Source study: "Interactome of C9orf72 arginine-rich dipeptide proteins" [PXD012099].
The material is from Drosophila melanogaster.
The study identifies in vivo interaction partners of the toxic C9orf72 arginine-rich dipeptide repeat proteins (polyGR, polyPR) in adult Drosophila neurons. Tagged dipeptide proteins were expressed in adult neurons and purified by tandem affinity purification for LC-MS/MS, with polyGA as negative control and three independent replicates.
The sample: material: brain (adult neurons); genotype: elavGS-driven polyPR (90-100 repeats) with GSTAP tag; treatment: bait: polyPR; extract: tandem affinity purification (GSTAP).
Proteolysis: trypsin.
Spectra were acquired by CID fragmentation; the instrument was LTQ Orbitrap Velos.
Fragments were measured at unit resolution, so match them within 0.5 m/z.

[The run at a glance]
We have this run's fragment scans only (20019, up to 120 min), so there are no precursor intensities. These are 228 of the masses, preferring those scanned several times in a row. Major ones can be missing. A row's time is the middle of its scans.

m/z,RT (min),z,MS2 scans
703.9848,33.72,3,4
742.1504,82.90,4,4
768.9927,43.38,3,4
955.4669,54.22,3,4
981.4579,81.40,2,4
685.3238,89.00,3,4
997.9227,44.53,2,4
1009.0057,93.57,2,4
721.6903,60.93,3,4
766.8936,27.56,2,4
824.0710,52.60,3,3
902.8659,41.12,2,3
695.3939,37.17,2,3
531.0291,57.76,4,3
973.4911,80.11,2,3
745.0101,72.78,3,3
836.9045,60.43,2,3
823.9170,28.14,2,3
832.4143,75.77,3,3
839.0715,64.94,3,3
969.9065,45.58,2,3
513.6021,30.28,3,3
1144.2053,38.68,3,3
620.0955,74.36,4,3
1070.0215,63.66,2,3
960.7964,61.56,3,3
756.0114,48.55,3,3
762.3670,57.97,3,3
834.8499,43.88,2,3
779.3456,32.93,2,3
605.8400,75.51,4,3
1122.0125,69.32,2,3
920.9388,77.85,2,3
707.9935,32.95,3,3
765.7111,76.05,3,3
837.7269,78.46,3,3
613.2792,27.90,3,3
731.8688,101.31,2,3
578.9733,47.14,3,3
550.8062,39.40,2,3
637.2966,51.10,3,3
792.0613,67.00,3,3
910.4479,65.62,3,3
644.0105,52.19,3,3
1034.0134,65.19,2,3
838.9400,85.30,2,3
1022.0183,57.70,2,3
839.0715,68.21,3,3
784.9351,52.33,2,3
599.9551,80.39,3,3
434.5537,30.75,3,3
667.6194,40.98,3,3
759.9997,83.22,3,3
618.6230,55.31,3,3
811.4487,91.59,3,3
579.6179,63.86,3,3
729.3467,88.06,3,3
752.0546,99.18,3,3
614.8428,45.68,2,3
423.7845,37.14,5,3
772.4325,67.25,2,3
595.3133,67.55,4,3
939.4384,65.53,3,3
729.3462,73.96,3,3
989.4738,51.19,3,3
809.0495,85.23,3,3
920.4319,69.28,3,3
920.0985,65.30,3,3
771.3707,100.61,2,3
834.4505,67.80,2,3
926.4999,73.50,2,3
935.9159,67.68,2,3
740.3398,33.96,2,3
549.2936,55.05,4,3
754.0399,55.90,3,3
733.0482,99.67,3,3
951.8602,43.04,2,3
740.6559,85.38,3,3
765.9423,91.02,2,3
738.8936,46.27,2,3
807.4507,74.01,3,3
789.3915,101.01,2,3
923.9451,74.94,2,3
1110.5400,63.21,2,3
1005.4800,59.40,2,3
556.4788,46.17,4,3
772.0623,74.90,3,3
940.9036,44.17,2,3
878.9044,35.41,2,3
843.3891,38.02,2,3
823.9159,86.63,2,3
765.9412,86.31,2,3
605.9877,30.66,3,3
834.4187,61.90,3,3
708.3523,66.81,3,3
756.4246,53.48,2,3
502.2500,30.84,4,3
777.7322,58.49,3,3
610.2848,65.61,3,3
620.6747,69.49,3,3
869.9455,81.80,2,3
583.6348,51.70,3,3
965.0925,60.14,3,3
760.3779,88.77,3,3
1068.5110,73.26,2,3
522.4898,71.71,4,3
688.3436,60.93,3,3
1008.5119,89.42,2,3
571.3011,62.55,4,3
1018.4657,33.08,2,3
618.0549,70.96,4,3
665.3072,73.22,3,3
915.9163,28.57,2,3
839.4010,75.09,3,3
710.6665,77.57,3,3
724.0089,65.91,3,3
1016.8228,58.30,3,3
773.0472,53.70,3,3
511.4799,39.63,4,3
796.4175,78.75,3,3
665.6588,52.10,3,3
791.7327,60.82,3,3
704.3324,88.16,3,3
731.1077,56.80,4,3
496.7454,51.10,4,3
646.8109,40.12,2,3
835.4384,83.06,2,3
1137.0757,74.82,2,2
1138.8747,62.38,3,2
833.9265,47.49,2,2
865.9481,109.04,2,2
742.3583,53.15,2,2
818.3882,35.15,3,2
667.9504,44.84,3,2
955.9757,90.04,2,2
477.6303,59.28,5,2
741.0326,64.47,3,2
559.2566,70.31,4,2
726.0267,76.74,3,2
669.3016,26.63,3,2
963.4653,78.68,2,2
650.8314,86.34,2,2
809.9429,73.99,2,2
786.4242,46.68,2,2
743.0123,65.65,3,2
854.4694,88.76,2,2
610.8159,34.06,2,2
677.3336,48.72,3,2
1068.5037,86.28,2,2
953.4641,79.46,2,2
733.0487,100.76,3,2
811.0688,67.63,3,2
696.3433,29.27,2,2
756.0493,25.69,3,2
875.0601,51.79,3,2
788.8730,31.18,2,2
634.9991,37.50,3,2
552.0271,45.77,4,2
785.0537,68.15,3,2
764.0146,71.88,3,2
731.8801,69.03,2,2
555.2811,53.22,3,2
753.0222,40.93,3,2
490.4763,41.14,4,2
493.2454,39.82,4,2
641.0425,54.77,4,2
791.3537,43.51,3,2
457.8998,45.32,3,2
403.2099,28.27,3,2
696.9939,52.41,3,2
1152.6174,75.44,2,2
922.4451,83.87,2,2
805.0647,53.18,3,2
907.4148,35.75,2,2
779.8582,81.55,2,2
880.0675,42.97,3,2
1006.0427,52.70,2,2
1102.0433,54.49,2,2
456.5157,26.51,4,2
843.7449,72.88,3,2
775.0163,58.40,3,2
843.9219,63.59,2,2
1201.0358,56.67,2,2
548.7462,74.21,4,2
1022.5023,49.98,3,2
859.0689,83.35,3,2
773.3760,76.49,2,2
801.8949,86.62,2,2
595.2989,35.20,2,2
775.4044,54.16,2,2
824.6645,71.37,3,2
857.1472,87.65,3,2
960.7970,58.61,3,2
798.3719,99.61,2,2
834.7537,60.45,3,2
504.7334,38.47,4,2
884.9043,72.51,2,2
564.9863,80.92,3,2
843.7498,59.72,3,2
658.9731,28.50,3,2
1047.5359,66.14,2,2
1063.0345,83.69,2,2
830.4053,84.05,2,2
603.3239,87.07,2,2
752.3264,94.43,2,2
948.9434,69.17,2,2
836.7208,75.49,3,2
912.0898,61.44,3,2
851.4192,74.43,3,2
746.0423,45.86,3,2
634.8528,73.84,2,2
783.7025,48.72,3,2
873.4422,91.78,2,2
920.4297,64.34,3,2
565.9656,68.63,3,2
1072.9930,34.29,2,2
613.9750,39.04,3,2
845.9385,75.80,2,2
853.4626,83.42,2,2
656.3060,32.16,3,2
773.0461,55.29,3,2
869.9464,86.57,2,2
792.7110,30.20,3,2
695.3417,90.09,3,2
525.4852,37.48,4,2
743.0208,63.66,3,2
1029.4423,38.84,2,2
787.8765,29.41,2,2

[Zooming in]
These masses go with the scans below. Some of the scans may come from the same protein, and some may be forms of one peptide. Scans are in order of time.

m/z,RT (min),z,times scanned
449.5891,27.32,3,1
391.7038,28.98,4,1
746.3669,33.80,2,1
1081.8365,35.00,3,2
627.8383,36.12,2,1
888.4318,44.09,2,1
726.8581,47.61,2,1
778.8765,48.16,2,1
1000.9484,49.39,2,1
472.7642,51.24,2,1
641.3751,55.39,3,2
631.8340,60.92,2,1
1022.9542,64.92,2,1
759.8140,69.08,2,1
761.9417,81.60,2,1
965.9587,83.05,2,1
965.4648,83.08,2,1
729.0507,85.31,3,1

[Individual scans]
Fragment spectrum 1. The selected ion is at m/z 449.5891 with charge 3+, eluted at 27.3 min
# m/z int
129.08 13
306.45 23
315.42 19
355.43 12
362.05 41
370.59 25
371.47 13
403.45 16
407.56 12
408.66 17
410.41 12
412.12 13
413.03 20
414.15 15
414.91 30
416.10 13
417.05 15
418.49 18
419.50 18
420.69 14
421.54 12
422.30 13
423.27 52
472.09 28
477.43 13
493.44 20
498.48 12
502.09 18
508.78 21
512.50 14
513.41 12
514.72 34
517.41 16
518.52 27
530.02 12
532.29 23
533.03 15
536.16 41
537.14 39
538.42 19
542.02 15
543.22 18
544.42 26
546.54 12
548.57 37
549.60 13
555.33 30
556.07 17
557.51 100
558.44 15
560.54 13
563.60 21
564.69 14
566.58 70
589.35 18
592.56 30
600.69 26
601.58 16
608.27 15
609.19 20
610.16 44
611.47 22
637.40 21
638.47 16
Peak labels: 362.05: y3, 544.42: y9++, 493.44: b8++, 610.16: y10++ or y5
Proposed sequence: KMKVSYTFSKK - strong, 85%

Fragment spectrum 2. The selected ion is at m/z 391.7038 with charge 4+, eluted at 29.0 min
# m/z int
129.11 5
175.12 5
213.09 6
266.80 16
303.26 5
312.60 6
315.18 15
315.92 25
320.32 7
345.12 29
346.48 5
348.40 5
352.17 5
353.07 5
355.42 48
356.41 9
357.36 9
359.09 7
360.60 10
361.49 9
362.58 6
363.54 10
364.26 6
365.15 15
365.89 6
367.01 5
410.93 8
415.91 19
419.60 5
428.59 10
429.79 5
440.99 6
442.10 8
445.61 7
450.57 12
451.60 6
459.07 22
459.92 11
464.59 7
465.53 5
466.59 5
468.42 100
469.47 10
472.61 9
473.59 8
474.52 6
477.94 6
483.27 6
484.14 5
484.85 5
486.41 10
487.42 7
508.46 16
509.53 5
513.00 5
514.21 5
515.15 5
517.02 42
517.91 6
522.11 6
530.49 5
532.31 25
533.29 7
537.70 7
Peak labels: 175.12: y1, 355.42: y6++, 468.42: y8++, 517.02: y9++, 345.12: y9+++, 320.32: b2, 532.31: b4, 266.80: b4++, 315.18: b5++, 363.54: b6++, 428.59: b7++, 533.29: b4 isotope
Proposed sequence: YRPDPPEPPKPDR - very strong, 98%

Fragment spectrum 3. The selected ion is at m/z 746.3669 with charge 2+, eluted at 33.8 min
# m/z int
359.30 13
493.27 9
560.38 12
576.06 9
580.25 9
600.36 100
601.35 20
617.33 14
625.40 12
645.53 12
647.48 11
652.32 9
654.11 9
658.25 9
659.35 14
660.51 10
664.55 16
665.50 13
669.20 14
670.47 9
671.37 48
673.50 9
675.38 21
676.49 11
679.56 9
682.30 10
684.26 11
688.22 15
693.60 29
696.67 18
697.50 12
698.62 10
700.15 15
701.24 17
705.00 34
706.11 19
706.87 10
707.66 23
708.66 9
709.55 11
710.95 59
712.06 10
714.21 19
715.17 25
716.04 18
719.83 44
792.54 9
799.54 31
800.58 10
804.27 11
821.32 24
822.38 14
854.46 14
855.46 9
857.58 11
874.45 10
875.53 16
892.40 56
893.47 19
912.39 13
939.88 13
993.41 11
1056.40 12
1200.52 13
Peak labels: 359.30: y3, 600.36: y6, 671.37: y7, 799.54: y8, 912.39: y9, 1200.52: y12, 493.27: b4, 580.25: b5, 821.32: b7, 892.40: b8, 675.38: b6-H2O, 874.45: b8-H2O, 601.35: y6 isotope, 676.49: b6-H2O isotope, 800.58: y8 isotope, 822.38: b7 isotope, 893.47: b8 isotope
Proposed sequence: [Carbamidomethyl]-YASNSLQAPGSPSR - very weak, 35%

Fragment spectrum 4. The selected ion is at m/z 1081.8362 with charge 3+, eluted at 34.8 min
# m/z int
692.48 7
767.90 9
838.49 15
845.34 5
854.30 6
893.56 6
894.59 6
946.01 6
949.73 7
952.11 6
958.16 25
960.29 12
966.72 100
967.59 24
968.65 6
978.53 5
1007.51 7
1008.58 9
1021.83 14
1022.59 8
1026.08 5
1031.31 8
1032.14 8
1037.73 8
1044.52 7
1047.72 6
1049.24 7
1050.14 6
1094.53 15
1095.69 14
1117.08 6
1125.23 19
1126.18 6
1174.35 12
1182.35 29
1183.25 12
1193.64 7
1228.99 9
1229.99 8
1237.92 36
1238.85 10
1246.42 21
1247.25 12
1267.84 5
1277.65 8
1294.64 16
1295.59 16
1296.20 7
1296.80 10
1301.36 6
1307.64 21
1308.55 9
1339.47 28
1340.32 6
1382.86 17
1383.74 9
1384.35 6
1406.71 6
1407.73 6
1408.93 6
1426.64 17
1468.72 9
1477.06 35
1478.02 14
Peak labels: 692.48: y7, 893.56: y9, 1007.51: y10, 1094.53: y11, 1193.64: y12, 1307.64: y13, 1406.71: y14, 767.90: y15++, 966.72: y19++, 1125.23: y22++, 1182.35: y23++, 1246.42: y24++, 1339.47: y26++, 1382.86: y27++, 1426.64: y28++, 1477.06: y29++, 1026.08: b19++, 1294.64: b12-H2O, 1295.59: y25++ or b12-NH3, 1308.55: y13 isotope, 1407.73: y14 isotope
Proposed sequence: QYTSSSVQNTSEPQGDKVNVSNSNSSGISNK - very strong, 99%

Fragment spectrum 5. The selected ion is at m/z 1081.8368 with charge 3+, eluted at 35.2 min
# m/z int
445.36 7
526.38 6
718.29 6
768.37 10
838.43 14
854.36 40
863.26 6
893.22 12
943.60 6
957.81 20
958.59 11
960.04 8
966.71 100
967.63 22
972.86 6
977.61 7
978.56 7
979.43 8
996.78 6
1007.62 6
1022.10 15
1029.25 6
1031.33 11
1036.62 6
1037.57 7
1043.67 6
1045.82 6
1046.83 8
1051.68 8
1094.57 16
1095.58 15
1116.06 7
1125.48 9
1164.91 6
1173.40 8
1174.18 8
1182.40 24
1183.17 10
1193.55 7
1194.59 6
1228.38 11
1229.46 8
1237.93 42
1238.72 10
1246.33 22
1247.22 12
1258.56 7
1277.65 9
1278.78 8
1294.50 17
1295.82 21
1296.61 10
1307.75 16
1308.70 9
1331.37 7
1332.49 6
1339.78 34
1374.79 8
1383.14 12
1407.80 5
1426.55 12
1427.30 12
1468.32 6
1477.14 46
Same precursor as scan 4 and at about the same time. Shared peaks include that scan's y13, y15++, y19++, y22++, y23++, y24++, y28++ and y29++.
Peak labels: 1007.62: y10, 1094.57: y11, 1193.55: y12, 1307.75: y13, 768.37: y15++, 854.36: y17++, 966.71: y19++, 1031.33: y20++, 1125.48: y22++, 1182.40: y23++, 1246.33: y24++, 1295.82: y25++, 1426.55: y28++, 1477.14: y29++, 1022.10: y20-H2O++, 1116.06: y22-H2O++, 863.26: b8-H2O, 1294.50: b12-H2O, 960.04: b18-H2O++, 893.22: y9 or y26+++, 1383.14: b27-H2O++ or y27++, 1194.59: y12 isotope, 1308.70: y13 isotope
Proposed sequence: QYTSSSVQNTSEPQGDKVNVSNSNSSGISNK - very strong, 99%

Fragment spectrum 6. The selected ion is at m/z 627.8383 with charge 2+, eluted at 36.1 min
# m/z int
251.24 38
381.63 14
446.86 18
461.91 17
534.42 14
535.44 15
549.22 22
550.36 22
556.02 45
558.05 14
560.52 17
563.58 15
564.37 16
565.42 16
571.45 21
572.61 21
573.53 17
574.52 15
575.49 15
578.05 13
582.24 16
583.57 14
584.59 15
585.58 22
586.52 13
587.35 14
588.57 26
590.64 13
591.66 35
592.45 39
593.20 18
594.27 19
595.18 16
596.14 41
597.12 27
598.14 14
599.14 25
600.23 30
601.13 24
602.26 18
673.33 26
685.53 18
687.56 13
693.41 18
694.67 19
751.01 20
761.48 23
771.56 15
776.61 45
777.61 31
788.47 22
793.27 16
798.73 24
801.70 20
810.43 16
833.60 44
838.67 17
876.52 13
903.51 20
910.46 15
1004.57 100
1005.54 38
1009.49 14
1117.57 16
Peak labels: 673.33: y7, 788.47: y8, 903.51: y9, 1004.57: y10, 1117.57: y11, 251.24: b2, 582.24: b5, 910.46: b9, 1009.49: b10, 564.37: b5-H2O, 1005.54: y10 isotope
Proposed sequence: HLTDDAASVVVK - very strong, 99%

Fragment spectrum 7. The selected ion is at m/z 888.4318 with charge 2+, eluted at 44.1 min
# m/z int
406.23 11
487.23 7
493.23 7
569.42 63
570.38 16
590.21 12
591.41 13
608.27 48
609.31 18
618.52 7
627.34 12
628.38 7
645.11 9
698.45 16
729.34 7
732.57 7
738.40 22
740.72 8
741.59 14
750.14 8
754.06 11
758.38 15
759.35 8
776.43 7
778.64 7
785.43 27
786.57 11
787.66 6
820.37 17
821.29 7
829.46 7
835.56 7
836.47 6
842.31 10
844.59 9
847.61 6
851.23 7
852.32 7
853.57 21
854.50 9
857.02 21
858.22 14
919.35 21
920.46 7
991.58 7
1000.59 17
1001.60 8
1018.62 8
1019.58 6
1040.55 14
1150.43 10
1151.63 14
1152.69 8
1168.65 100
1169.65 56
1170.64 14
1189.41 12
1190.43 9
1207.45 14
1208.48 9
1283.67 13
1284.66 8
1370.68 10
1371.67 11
Peak labels: 569.42: y5, 698.45: y6, 785.43: y7, 1000.59: y9, 1168.65: y11, 1283.67: y12, 1370.68: y13, 750.14: y14++, 778.64: y15++, 406.23: b3, 493.23: b4, 608.27: b5, 776.43: b7, 991.58: b9, 1207.45: b11, 1151.63: y11-NH3, 590.21: b5-H2O, 758.38: b7-H2O, 1189.41: b11-H2O, 570.38: y5 isotope, 609.31: b5 isotope, 786.57: y7 isotope, 1001.60: y9 isotope, 1152.69: y11-NH3 isotope, 1169.65: y11 isotope, 1208.48: b11 isotope, 1284.66: y12 isotope, 1371.67: y13 isotope
Proposed sequence: [Carbamidomethyl]-YGQSDPANTSEPILAR - strong, 85%

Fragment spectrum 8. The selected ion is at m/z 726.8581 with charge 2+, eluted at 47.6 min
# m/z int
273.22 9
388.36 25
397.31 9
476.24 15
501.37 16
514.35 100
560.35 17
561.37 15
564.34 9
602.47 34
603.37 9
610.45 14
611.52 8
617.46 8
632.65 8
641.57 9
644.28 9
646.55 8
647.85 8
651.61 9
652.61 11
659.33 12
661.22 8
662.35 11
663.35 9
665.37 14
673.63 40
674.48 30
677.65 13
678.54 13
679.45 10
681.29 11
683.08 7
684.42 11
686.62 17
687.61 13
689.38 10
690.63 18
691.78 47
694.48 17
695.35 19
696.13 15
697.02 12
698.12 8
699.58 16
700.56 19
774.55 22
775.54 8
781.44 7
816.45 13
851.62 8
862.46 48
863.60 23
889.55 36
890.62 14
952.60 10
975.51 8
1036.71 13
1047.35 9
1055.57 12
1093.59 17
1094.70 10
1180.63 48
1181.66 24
Peak labels: 388.36: y3, 501.37: y4, 602.47: y5, 673.63: y6, 774.55: y7, 889.55: y8, 1036.71: y9, 1093.59: y10, 1180.63: y11, 641.57: y12++, 273.22: b2, 564.34: b5, 952.60: b9, 662.35: b6-NH3, 603.37: y5 isotope, 775.54: y7 isotope, 890.62: y8 isotope, 1094.70: y10 isotope, 1181.66: y11 isotope
Proposed sequence: [Carbamidomethyl]-NTSGFDTATINVR - strong, 85%

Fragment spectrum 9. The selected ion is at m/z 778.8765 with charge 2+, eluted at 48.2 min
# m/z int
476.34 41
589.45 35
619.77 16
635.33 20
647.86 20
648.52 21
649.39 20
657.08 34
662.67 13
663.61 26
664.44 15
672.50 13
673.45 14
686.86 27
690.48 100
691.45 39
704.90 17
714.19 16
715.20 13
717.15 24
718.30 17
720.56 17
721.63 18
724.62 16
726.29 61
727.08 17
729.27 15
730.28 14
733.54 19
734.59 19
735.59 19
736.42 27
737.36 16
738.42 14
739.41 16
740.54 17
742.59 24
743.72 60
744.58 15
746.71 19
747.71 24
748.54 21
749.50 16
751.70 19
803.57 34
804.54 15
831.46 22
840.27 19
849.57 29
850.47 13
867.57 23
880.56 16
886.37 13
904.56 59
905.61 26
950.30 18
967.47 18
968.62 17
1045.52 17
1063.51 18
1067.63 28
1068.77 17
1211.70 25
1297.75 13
Peak labels: 476.34: y4, 589.45: y5, 690.48: y6, 803.57: y7, 904.56: y8, 1067.63: y9, 1211.70: y11, 657.08: y12++, 721.63: y13++, 867.57: b8, 672.50: y6-H2O, 673.45: y6-NH3, 635.33: b6-H2O, 736.42: b7-H2O, 1063.51: b10-H2O, 691.45: y6 isotope, 737.36: b7-H2O isotope, 804.54: y7 isotope, 905.61: y8 isotope, 1068.77: y9 isotope
Proposed sequence: DETGSYTITLTNNK - very strong, 99%

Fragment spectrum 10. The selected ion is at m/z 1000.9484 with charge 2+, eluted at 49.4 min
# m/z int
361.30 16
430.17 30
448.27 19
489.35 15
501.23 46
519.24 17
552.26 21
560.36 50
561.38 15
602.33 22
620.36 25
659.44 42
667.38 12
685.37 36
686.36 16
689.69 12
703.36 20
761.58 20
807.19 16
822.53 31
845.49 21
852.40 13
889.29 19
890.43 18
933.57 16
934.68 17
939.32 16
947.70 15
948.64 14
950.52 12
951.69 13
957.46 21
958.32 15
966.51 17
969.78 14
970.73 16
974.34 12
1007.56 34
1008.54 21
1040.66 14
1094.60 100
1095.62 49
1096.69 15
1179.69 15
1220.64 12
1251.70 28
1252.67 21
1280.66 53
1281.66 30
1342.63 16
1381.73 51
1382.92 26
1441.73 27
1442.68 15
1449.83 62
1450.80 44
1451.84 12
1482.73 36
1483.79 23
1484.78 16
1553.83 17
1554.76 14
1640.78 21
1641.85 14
Peak labels: 489.35: y4, 689.69: y6, 852.40: y7, 939.32: y8, 1040.66: y9, 1251.70: y11, 1449.83: y13, 807.19: y14++, 552.26: b4, 361.30: a3, 1252.67: y11 isotope, 1450.80: y13 isotope
Proposed sequence: C[Carbamidomethyl]NNYPTPNTSYTVSNLR - moderate, 75%

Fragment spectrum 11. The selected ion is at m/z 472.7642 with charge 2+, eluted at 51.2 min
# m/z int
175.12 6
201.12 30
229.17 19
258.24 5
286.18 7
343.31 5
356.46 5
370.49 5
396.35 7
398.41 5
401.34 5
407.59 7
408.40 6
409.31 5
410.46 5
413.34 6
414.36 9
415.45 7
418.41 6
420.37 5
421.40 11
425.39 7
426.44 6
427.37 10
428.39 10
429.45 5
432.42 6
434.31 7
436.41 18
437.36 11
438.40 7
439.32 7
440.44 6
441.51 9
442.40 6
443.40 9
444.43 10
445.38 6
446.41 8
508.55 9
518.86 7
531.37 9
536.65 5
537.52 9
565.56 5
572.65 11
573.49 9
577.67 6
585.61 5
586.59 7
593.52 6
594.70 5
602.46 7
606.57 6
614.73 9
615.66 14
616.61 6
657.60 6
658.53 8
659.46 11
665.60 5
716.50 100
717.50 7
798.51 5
Peak labels: 432.42: y3, 531.37: y4, 602.46: y5, 659.46: y6, 716.50: y7, 229.17: b2, 286.18: b3, 343.31: b4, 798.51: b8, 201.12: a2, 258.24: a3, 414.36: b5 or y3-H2O, 717.50: y7 isotope
Proposed sequence: DIGGAVWVK - very strong, 99%

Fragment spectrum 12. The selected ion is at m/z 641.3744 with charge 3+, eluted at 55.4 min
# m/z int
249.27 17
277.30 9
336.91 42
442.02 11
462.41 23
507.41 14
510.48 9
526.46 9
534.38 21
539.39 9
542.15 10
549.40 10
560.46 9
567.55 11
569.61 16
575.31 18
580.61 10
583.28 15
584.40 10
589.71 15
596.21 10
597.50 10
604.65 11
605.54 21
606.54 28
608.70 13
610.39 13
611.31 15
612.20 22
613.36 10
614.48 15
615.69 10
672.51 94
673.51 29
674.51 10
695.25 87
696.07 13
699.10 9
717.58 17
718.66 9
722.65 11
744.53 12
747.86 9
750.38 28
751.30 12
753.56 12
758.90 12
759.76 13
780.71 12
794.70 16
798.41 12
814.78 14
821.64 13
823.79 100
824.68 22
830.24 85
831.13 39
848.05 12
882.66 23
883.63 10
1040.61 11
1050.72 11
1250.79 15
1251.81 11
Peak labels: 462.41: y4, 575.31: y5, 672.51: y6, 336.91: y6++, 882.66: y8, 442.02: y8++, 1050.72: y10, 695.25: y13++, 823.79: y15++, 277.30: b2, 534.38: b4, 744.53: b6, 1040.61: b9, 569.61: b10++, 1250.79: b11, 780.71: b14++, 560.46: b10-H2O++, 249.27: a2, 673.51: y6 isotope, 883.63: y8 isotope, 1251.81: b11 isotope
Proposed sequence: YIEQPIKPAPLPIVTSR - very strong, 99%

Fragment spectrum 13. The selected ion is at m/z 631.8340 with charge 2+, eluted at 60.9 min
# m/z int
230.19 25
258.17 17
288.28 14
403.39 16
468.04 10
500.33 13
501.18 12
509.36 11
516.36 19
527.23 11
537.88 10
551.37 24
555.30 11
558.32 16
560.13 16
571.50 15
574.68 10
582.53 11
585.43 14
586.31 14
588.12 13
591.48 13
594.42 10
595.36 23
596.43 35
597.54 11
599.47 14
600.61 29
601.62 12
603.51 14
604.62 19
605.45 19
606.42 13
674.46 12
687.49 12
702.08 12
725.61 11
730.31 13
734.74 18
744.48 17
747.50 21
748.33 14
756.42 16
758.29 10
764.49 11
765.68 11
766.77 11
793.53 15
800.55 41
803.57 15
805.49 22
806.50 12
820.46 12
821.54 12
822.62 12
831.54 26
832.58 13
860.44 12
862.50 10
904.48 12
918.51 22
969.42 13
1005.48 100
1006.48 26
Peak labels: 288.28: y2, 403.39: y3, 516.36: y4, 744.48: y6, 831.54: y7, 918.51: y8, 1005.48: y9, 258.17: b2, 860.44: b8, 230.19: a2, 832.58: y7 isotope, 1006.48: y9 isotope
Proposed sequence: [Carbamidomethyl]-SLSSSDILDLR - weak, 50%

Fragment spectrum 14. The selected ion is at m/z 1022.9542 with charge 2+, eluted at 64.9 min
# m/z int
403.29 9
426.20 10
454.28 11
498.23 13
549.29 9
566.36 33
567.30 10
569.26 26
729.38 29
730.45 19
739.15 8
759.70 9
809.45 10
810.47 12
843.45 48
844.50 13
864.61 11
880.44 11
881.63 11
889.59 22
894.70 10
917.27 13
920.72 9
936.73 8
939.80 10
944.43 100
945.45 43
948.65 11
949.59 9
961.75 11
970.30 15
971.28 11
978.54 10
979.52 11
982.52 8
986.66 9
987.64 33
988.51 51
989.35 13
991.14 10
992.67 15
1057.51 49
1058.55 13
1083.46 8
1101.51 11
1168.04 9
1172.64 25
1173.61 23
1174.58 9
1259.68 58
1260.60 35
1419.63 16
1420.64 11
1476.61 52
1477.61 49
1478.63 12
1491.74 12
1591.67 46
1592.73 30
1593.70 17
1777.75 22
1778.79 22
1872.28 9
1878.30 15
Peak labels: 403.29: y3, 566.36: y4, 729.38: y5, 843.45: y6, 944.43: y7, 1057.51: y8, 1172.64: y9, 1259.68: y10, 1419.63: y11, 1476.61: y12, 1591.67: y13, 1777.75: y14, 889.59: y14++, 987.64: y16++, 454.28: b4, 569.26: b5, 988.51: b9, 1101.51: b10, 549.29: y4-NH3, 970.30: b9-H2O, 1083.46: b10-H2O, 426.20: a4, 567.30: y4 isotope, 844.50: y6 isotope, 945.45: y7 isotope, 971.28: b9-H2O isotope, 989.35: b9 isotope, 1058.55: y8 isotope, 1173.61: y9 isotope, 1260.60: y10 isotope, 1420.64: y11 isotope, 1477.61: y12 isotope, 1592.73: y13 isotope, 1778.79: y14 isotope
Proposed sequence: APVWDGC[Carbamidomethyl]SDITNYYVER - very strong, 99%

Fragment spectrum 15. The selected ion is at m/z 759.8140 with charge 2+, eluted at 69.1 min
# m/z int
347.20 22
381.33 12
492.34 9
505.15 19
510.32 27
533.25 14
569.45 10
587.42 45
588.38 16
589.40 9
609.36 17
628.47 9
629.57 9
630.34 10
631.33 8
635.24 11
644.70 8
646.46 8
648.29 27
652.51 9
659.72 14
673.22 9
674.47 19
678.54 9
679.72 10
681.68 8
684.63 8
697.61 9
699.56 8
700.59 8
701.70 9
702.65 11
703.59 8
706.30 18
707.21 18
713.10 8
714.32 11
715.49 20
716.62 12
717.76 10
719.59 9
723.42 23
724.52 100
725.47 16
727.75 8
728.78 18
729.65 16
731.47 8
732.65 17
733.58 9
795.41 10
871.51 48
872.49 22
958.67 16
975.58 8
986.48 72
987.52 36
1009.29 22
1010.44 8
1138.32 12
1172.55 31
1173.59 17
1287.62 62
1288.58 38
Peak labels: 381.33: y3, 510.32: y4, 609.36: y5, 871.51: y7, 986.48: y8, 1172.55: y9, 1287.62: y10, 347.20: b3, 533.25: b4, 648.29: b5, 795.41: b6, 1009.29: b8, 492.34: y4-H2O, 630.34: b5-H2O, 724.52: y6 or y11++, 872.49: y7 isotope, 987.52: y8 isotope, 1010.44: b8 isotope, 1173.59: y9 isotope, 1288.58: y10 isotope
Proposed sequence: AC[Carbamidomethyl]DWDFDVESFK - very strong, 99%

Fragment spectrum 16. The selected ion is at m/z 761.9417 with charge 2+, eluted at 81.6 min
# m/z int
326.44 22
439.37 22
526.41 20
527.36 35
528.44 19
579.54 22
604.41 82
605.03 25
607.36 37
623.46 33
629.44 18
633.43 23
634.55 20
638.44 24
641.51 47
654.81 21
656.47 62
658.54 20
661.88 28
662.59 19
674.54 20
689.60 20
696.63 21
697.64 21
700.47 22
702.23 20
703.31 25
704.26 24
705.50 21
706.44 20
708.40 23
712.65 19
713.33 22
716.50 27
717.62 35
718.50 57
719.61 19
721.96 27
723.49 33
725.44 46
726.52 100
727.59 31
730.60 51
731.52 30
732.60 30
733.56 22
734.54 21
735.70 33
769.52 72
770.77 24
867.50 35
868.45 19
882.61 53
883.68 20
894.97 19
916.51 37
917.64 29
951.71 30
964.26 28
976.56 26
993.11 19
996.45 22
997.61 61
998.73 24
Peak labels: 527.36: y5, 656.47: y6, 769.52: y7, 882.61: y8, 997.61: y9, 604.41: y11++, 661.88: y12++, 526.41: b5, 867.50: b8, 638.44: y6-H2O, 868.45: b8 isotope, 883.68: y8 isotope, 998.73: y9 isotope
Proposed sequence: LSDPLDIIEPIVAK - very strong, 99%

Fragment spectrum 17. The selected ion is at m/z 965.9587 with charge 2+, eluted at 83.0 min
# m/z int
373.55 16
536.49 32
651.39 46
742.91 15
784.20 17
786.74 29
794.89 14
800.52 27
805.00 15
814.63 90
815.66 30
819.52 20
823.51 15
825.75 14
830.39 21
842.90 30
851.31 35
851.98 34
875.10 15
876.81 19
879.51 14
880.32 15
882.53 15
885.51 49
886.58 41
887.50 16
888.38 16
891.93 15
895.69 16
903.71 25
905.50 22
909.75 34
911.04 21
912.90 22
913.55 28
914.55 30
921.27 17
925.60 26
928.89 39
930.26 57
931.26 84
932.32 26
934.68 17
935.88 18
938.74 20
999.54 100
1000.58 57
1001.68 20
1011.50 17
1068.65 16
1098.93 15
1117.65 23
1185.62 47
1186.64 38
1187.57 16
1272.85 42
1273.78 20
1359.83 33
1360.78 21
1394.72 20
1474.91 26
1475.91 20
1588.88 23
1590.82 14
Peak labels: 373.55: y3, 536.49: y4, 651.39: y5, 814.63: y6, 885.51: y7, 999.54: y8, 1185.62: y9, 1272.85: y10, 1359.83: y11, 1474.91: y12, 1588.88: y13, 794.89: y13++, 851.31: y14++, 931.26: b8, 1394.72: b12, 913.55: b8-H2O, 914.55: b8-NH3, 815.66: y6 isotope, 932.32: b8 isotope, 1000.58: y8 isotope, 1186.64: y9 isotope, 1273.78: y10 isotope, 1360.78: y11 isotope, 1475.91: y12 isotope
Proposed sequence: DILNDSSWNAYDYIIK via the M+1 peak - weak, 45% or DILN[Deamidated]DSSWNAYDYIIK - very weak, 20% or DILNDSSWN[Deamidated]AYDYIIK - very weak, 10%

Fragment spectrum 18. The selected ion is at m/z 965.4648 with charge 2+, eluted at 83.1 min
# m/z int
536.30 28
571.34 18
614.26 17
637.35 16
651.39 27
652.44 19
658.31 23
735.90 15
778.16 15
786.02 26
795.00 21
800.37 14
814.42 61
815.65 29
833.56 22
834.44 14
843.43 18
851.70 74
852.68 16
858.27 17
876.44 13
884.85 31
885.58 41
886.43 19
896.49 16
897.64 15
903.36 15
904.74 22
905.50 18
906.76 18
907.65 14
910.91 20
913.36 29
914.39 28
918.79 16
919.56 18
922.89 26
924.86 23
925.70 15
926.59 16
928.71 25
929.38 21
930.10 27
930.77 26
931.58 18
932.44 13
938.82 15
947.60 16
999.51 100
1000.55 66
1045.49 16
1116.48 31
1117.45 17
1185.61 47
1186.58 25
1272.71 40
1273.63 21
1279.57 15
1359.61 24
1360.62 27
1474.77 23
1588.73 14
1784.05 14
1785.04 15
Peak labels: 536.30: y4, 651.39: y5, 814.42: y6, 885.58: y7, 999.51: y8, 1185.61: y9, 1272.71: y10, 1359.61: y11, 1474.77: y12, 1588.73: y13, 795.00: y13++, 851.70: y14++, 571.34: b5, 658.31: b6, 1045.49: b9, 1116.48: b10, 1279.57: b11, 913.36: b8-H2O, 886.43: y7 isotope, 1000.55: y8 isotope, 1117.45: b10 isotope, 1186.58: y9 isotope, 1273.63: y10 isotope
Proposed sequence: DILNDSSWNAYDYIIK - very strong, 99%

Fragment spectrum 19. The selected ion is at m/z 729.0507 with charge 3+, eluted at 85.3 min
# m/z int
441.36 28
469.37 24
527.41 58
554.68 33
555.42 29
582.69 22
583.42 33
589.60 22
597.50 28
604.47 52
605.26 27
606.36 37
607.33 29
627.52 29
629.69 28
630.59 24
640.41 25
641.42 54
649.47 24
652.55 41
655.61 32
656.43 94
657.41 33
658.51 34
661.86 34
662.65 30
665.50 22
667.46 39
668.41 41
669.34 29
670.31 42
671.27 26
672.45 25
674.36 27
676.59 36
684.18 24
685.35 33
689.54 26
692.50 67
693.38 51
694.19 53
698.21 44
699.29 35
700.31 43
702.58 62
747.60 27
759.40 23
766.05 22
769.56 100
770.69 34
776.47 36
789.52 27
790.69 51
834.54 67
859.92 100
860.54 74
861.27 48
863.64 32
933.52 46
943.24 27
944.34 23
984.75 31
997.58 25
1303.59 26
Against scan 16, this peptide measures about 662.26 Da heavier. Recurring here: that scan's y5, y6, y7, y9, y11++ and y12++.
Peak labels: 527.41: y5, 656.43: y6, 769.56: y7, 997.58: y9, 604.47: y11++, 661.86: y12++, 790.69: y15++, 606.36: b5, 776.47: b7, 1303.59: b12, 652.55: b12++, 984.75: b18++, 759.40: b7-NH3, 657.41: y6 isotope, 770.69: y7 isotope
Proposed sequence: AENQYGLSDPLDIIEPIVAK - very strong, 99%

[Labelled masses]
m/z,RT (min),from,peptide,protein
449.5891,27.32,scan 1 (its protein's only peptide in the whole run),KMKVSYTFSKK,CG7916 protein (E1UIG3) (rests on one peptide)
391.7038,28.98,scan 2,YRPDPPEPPKPDR,"Bent, isoform F (D1YSG0)"
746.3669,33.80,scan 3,[Carbamidomethyl]-YASNSLQAPGSPSR (only a guess),"Bent, isoform F (D1YSG0), if the peptide is right"
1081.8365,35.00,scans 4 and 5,QYTSSSVQNTSEPQGDKVNVSNSNSSGISNK,"Bent, isoform F (D1YSG0)"
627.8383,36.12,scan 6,HLTDDAASVVVK,"Bent, isoform F (D1YSG0)"
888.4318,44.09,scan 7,[Carbamidomethyl]-YGQSDPANTSEPILAR,"Bent, isoform F (D1YSG0)"
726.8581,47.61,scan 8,[Carbamidomethyl]-NTSGFDTATINVR,"Bent, isoform F (D1YSG0)"
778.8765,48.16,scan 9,DETGSYTITLTNNK,"Bent, isoform F (D1YSG0)"
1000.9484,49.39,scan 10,C[Carbamidomethyl]NNYPTPNTSYTVSNLR (uncertain),"Bent, isoform F (D1YSG0), if the peptide is right"
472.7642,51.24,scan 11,DIGGAVWVK,"Bent, isoform F (D1YSG0)"
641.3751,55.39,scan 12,YIEQPIKPAPLPIVTSR,"Bent, isoform F (D1YSG0)"
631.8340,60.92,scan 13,[Carbamidomethyl]-SLSSSDILDLR (uncertain),"Bent, isoform F (D1YSG0), if the peptide is right"
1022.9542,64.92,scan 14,APVWDGC[Carbamidomethyl]SDITNYYVER,"Bent, isoform F (D1YSG0)"
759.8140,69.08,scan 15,AC[Carbamidomethyl]DWDFDVESFK,"Bent, isoform F (D1YSG0)"
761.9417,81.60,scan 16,LSDPLDIIEPIVAK,"Bent, isoform F (D1YSG0)"
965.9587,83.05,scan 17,DILNDSSWNAYDYIIK via the M+1 peak (only a guess),"Bent, isoform F (D1YSG0), if the peptide is right"
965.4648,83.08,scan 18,DILNDSSWNAYDYIIK,"Bent, isoform F (D1YSG0)"
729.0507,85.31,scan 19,AENQYGLSDPLDIIEPIVAK,"Bent, isoform F (D1YSG0)"

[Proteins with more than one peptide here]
- Scans 2, 4, 5, 6, 7, 8, 9, 11, 12, 14, 15, 16, 18 and 19: 13 peptides of Bent, isoform F (bt, D1YSG0). These scans cover residues 6457-6469, 6610-6621, 6637-6649, 6733-6748, 6922-6935, 7025-7044, 7090-7105, 7191-7199, 7859-7875, 8200-8211 and 8549-8596 of its 8933 residues. Scans 3, 10, 13 and 17 may belong here too.